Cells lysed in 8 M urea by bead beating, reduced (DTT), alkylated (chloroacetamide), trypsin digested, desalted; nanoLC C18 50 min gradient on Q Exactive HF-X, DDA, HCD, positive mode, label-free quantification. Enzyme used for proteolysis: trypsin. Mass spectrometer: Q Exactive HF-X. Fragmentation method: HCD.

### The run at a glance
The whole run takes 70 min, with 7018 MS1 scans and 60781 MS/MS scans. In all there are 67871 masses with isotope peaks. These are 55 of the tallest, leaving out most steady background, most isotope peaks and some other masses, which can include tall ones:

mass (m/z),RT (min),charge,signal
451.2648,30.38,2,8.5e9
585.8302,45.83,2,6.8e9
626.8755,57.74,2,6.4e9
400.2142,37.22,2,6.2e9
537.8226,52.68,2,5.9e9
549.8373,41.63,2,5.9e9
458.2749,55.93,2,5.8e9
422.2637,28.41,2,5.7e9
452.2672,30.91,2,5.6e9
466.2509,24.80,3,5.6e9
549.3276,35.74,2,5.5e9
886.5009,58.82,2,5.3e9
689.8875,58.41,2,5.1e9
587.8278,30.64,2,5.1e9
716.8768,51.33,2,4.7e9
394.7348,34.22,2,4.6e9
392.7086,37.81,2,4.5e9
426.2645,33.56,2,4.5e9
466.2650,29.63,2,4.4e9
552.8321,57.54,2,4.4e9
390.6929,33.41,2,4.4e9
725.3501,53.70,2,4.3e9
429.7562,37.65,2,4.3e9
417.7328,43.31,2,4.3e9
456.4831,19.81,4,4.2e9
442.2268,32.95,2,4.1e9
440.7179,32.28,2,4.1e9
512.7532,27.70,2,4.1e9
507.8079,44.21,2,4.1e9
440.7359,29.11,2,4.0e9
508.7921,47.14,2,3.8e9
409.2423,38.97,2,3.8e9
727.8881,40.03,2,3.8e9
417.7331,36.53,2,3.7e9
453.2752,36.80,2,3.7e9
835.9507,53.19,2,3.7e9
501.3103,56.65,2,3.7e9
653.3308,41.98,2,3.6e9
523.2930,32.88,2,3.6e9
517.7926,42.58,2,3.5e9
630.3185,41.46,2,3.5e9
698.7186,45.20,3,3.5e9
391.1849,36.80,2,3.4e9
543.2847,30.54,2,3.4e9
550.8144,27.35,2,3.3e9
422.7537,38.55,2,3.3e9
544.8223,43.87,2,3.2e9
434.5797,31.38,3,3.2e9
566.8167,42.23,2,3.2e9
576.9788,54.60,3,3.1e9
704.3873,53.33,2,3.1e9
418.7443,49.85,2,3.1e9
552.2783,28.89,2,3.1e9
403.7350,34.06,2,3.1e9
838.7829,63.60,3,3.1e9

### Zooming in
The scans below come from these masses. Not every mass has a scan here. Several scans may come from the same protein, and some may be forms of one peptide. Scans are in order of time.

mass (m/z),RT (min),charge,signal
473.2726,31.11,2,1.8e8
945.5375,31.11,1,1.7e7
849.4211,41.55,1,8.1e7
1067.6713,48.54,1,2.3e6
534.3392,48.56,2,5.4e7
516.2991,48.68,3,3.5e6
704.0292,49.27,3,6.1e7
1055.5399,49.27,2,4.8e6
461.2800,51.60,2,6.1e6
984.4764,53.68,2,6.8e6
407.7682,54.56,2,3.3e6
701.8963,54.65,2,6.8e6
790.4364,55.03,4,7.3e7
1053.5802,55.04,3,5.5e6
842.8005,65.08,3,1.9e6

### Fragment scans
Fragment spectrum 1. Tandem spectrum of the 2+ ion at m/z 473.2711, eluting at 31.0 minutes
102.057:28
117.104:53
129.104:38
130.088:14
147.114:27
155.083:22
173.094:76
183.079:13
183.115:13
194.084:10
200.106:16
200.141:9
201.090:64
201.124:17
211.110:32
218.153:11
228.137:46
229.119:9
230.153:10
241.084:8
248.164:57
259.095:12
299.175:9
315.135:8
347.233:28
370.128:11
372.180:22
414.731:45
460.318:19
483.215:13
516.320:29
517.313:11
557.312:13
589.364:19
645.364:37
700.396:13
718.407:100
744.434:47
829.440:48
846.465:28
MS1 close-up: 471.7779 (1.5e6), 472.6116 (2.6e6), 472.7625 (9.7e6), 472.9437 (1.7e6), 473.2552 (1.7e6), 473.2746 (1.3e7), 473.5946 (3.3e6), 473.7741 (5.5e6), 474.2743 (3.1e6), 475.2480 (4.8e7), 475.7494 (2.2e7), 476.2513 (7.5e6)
First choice: VQEELVTK (99%)
Protein: Beta sliding clamp (dnaN, A0AB35FYF8)
Explained peaks: y6 718.41; y2 248.16; y7-NH3 829.44; b2 228.14; y7-H2O^2+ 414.73; y1-H2O 129.10; b2-NH3 211.11; y7 846.47; E immonium 102.06; y3 347.23; y1 147.11; int EEL 372.18; y5 589.36; y4 460.32; int VT 201.12; y1-NH3 130.09; y6-H2O 700.40; int VT-H2O 183.12; int EE 259.10; y2-H2O 230.15; a2 200.14; int EE-H2O 241.08

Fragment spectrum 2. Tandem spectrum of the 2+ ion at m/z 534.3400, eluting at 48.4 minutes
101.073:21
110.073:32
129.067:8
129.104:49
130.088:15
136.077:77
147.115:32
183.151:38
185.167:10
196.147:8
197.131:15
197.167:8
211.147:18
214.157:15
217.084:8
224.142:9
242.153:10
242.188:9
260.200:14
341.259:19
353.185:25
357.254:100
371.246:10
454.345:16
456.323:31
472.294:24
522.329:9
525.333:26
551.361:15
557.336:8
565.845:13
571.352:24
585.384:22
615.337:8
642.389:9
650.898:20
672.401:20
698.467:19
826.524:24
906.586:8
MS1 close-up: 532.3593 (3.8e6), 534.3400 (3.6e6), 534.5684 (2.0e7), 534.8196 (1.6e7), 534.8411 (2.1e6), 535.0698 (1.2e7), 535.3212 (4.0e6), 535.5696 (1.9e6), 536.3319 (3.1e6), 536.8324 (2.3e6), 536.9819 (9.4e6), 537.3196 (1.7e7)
First choice: QLQLITPVR (99%)
Protein: Beta sliding clamp (dnaN, A0AB35FYF8)
Explained peaks: prec-H2O^2+ 525.33; b3-NH3 353.19; y4 472.29; y7 826.52; y5 585.38; a1 101.07; y6 698.47; a2 214.16; y3 371.25; b2 242.15; b2-H2O 224.14
Probable second peptide in the scan: KLVLNQPIHSLGYTDVPLK, 4+, precursor 534.57. Ions: y1 147.12; b2 242.19; y2 260.20; b3 341.26; y3 357.25; b4 454.35; y4 456.32; y5 571.35; y6 672.40; b8 906.59

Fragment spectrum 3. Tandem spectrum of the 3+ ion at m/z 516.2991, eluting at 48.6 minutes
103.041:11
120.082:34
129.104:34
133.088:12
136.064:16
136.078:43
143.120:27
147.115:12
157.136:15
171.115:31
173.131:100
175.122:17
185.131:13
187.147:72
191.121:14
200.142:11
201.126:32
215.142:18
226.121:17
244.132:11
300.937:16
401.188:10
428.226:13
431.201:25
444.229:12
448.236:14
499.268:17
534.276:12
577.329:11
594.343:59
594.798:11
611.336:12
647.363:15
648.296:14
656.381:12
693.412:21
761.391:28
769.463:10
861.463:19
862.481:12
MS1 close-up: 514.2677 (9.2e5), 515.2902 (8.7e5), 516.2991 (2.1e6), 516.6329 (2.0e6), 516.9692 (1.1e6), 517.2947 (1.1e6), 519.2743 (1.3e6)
First choice: TLTVYYIVPNHVK (90%)
Protein: Exodeoxyribonuclease V subunit gamma (KIJ07_04115, A0ABS7V2L2)
Explained peaks: a2 187.15; y5 594.34; Y immonium 136.08; y1-H2O 129.10; y6 693.41; b2 215.14; y1 147.12

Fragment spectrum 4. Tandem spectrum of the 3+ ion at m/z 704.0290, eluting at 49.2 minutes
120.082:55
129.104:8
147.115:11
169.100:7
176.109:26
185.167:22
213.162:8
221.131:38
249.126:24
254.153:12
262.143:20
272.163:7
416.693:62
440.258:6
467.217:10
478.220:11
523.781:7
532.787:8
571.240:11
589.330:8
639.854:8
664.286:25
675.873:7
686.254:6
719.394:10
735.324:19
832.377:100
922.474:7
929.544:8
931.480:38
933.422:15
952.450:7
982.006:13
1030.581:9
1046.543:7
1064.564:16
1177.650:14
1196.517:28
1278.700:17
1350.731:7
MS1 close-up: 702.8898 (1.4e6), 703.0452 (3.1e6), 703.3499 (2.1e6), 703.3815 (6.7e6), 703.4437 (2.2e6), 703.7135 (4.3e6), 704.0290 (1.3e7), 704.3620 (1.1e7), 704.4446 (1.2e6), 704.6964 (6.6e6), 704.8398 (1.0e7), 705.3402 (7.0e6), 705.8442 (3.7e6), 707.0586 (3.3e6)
First choice: FTSNLRPFTLTPAGETDDK (99%)
Protein: Beta sliding clamp (dnaN, A0AB35FYF8)
Explained peaks: y8 832.38; y8^2+ 416.69; F immonium 120.08; a2 221.13; y17^2+ 931.48; y6 664.29; b2 249.13; y2 262.14; y7 735.32; b11 1278.70; b9 1064.56; y9 933.42; b10 1177.65; y18^2+ 982.01; y1 147.12; int PAGETD 571.24; y4 478.22; y9^2+ 467.22; b6 719.39; b9^2+ 532.79; b10^2+ 589.33; y1-H2O 129.10; b11^2+ 639.85; int PA 169.10; y17-H2O^2+ 922.47; b9-H2O^2+ 523.78

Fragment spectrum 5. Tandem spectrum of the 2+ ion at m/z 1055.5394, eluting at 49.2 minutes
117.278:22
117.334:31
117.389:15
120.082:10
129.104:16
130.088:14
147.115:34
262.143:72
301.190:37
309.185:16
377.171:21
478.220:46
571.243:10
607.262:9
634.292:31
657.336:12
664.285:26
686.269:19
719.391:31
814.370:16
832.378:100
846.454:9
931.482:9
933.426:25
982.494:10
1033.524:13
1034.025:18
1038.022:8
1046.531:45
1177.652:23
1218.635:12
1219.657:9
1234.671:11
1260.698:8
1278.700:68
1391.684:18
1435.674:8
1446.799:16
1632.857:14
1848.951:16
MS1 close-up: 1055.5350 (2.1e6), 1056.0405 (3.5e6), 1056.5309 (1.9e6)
The same neutral mass as scan 4, at another charge and at about the same time. Recurring here: that scan's b11, y1, y2, y4, y6, y8, y9 and y17^2+.
First choice: FTSNLRPFTLTPAGETDDK (99%)
Protein: Beta sliding clamp (dnaN, A0AB35FYF8)
Explained peaks: y8 832.38; y2 262.14; b11 1278.70; y4 478.22; prec-H2O^2+ 1046.53; y1 147.12; b6 719.39; y6 664.29; y9 933.43; b10 1177.65; y3 377.17; y13 1391.68; y1-H2O 129.10; b13 1446.80; y8-H2O 814.37; y1-NH3 130.09; b15 1632.86; F immonium 120.08; int PAGETD 571.24; b18^2+ 982.49; y17^2+ 931.48; y5 607.26; b11-H2O 1260.70

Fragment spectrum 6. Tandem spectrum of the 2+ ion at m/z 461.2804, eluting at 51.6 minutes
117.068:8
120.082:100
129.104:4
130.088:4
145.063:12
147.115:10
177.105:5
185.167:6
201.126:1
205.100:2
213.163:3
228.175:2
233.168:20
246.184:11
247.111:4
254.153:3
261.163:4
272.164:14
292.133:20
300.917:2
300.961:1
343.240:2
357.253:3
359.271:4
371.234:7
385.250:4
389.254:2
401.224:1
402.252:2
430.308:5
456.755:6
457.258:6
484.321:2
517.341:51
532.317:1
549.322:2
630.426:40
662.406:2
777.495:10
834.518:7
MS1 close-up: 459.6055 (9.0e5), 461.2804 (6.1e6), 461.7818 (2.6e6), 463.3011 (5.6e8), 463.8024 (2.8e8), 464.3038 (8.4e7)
First choice: SGFISALVK (99%)
Protein: Exodeoxyribonuclease V subunit gamma (KIJ07_04115, A0ABS7V2L2)
Explained peaks: F immonium 120.08; y5 517.34; y6 630.43; b3 292.13; int FI-CO 233.17; int ISA 272.16; b2 145.06; y2 246.18; y7 777.50; y1 147.12; a2 117.07; int SALV 371.23; y8 834.52; int LV-CO 185.17; y4 430.31; int GF-CO 177.11; y1-H2O 129.10; int ISAL 385.25; y1-NH3 130.09; int FI 261.16; y3 359.27; int LV 213.16; int ISA-H2O 254.15; int GF 205.10; y7^2+ 389.25; y2-H2O 228.18; int IS 201.13

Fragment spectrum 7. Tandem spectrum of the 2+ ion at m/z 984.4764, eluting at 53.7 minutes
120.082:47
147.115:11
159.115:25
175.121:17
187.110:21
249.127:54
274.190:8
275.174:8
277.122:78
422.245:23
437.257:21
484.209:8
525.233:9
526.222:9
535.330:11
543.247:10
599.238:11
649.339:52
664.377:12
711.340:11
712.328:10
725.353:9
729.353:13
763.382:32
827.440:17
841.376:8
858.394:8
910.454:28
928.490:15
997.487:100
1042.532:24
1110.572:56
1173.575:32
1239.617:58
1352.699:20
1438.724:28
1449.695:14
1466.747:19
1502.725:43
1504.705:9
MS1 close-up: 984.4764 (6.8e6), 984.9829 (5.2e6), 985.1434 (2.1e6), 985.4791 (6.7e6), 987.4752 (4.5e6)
First choice: SVEGENLEISFNPDYVR (90%)
Protein: Beta sliding clamp (dnaN, A0AB35FYF8)
Explained peaks: y8 997.49; y10 1239.62; y9 1110.57; y5 649.34; F immonium 120.08; y6 763.38; y7 910.45; a2 159.12; y3 437.26; b2 187.11; y11 1352.70; y12 1466.75; y1 175.12; b7 729.35; b6-NH3 599.24; b7-H2O 711.34; b7-NH3 712.33; y2 274.19; b5-H2O 484.21; b8-NH3 841.38; b8 858.39

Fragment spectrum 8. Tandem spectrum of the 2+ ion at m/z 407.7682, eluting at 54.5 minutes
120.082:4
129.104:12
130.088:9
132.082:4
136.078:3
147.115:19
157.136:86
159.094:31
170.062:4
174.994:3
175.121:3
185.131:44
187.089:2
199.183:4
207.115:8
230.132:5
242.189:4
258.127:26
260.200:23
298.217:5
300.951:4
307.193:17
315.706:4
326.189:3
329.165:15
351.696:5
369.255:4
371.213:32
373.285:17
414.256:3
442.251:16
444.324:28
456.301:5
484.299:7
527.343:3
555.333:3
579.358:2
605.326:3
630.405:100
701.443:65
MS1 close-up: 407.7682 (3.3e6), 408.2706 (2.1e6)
First choice: LAWALLK (99%)
Protein: Exodeoxyribonuclease V subunit gamma (KIJ07_04115, A0ABS7V2L2)
Explained peaks: y5 630.41; a2 157.14; y6 701.44; b2 185.13; b3 371.21; W immonium 159.09; y4 444.32; int AW 258.13; y2 260.20; y1 147.12; y3 373.29; y5-NH3^2+ 307.19; b4 442.25; int AWA 329.17; y1-H2O 129.10; y1-NH3 130.09; int WALL 484.30; int ALL 298.22; int AW-CO 230.13; y2-H2O 242.19; y5^2+ 315.71; b5 555.33; a5 527.34; a4 414.26

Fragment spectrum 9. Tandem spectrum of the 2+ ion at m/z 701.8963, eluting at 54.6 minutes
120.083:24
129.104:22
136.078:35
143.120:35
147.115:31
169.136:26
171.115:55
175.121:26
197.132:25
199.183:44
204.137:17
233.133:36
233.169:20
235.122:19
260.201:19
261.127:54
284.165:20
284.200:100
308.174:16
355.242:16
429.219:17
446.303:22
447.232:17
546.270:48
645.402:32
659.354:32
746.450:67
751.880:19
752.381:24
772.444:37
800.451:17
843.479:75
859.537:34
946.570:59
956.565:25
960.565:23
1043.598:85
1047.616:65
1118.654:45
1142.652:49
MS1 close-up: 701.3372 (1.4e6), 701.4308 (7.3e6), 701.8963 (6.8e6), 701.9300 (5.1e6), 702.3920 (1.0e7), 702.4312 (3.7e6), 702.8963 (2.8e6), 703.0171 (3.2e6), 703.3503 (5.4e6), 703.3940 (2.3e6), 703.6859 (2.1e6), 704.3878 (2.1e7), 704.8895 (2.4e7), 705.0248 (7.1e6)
First choice: YPVSIALLGQADR (99%)
Protein: Exodeoxyribonuclease V subunit gamma (KIJ07_04115, A0ABS7V2L2)
Explained peaks: int LLG 284.20; y10 1043.60; y8 843.48; b2 261.13; y5 546.27; y7 772.44; a2 233.13; Y immonium 136.08; y6 659.35; y1 175.12; y9 956.57; int PVS 284.17; b4 447.23; b4-H2O 429.22; int ALLG 355.24

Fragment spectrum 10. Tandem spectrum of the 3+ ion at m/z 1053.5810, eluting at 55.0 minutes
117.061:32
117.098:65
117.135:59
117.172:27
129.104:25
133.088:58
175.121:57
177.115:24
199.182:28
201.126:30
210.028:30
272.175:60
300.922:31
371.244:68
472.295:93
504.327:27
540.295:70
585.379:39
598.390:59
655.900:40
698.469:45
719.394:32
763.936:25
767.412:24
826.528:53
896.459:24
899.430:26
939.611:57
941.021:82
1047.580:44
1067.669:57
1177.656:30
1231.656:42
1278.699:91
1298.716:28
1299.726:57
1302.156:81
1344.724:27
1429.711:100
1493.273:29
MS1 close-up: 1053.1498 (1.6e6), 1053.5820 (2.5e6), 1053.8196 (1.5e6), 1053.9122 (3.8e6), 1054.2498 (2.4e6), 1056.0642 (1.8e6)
Compared with scan 4, the neutral mass is about 1048.66 Da heavier. Shared peaks include scan 4's b6, b10 and b11. Moved by the same mass, divided by the ion's charge: scan 4's y8^2+ to 941.02 (y17^2+ here).
First choice: FTSNLRPFTLTPAGETDDKQLQLITPVR (99%)
Protein: Beta sliding clamp (dnaN, A0AB35FYF8)
Explained peaks: y4 472.30; b11 1278.70; y17^2+ 941.02; y3 371.24; y10^2+ 598.39; y9 1067.67; y8 939.61; y1 175.12; y7 826.53; y6 698.47; prec-H2O^3+ 1047.58; y11^2+ 655.90; y5 585.38; b6 719.39; b10 1177.66; y23^2+ 1298.72; y13^2+ 763.94

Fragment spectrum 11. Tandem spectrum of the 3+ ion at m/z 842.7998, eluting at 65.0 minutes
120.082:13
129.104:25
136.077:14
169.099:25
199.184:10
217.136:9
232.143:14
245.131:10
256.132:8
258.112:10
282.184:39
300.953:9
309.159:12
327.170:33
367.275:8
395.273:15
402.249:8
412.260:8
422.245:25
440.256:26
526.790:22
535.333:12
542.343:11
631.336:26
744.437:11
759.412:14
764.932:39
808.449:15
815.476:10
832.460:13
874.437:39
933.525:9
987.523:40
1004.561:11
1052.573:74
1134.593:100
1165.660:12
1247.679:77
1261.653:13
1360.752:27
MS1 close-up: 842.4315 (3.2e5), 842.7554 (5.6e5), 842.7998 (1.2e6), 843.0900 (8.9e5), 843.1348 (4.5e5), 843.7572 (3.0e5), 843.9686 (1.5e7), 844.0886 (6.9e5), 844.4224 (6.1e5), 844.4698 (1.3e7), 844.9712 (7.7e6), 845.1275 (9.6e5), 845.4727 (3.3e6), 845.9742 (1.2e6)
First choice: KIGQEYITAQEVLPFFAMQLAK as its M+1 isotope (90%)
Protein: Exodeoxyribonuclease V subunit gamma (KIJ07_04115, A0ABS7V2L2)
Explained peaks: y11-NH3 1247.68; y9 1052.57; b9-NH3 987.52; b3-NH3 282.18; b12 1360.75; b11^2+ 631.34; y1-H2O 129.10; y9^2+ 526.79; y7 808.45; Y immonium 136.08; b11 1261.65; b7 832.46; F immonium 120.08; y10 1165.66; b9 1004.56; int QE 258.11; int PF 245.13; int PF-CO 217.14; b8 933.53

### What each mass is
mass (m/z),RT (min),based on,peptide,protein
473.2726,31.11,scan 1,VQEELVTK,dnaN
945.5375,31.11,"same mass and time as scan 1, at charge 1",VQEELVTK,dnaN
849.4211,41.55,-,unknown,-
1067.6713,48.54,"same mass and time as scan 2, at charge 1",QLQLITPVR,dnaN
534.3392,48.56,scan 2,QLQLITPVR,dnaN
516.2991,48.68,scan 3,TLTVYYIVPNHVK,Exodeoxyribonuclease V subunit gamma (A0ABS7V2L2)
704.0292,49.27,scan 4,FTSNLRPFTLTPAGETDDK,dnaN
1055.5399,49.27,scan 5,FTSNLRPFTLTPAGETDDK,dnaN
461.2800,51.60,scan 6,SGFISALVK,Exodeoxyribonuclease V subunit gamma (A0ABS7V2L2)
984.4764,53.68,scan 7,SVEGENLEISFNPDYVR,dnaN
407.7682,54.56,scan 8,LAWALLK,Exodeoxyribonuclease V subunit gamma (A0ABS7V2L2)
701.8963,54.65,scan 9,YPVSIALLGQADR,Exodeoxyribonuclease V subunit gamma (A0ABS7V2L2)
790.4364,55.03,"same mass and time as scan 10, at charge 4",FTSNLRPFTLTPAGETDDKQLQLITPVR,dnaN
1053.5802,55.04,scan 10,FTSNLRPFTLTPAGETDDKQLQLITPVR,dnaN
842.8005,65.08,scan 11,KIGQEYITAQEVLPFFAMQLAK as its M+1 isotope,Exodeoxyribonuclease V subunit gamma (A0ABS7V2L2)

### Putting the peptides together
- Scans 1, 2, 4, 5, 7 and 10: 5 peptides of Beta sliding clamp (dnaN, A0AB35FYF8). These scans cover residues 309-333 and 348-375 of its 377 residues.
- Scans 3, 6, 8, 9 and 11: 5 peptides of Exodeoxyribonuclease V subunit gamma (KIJ07_04115, A0ABS7V2L2). These scans cover residues 31-43, 80-86, 126-134, 184-205 and 236-248 of its 1178 residues.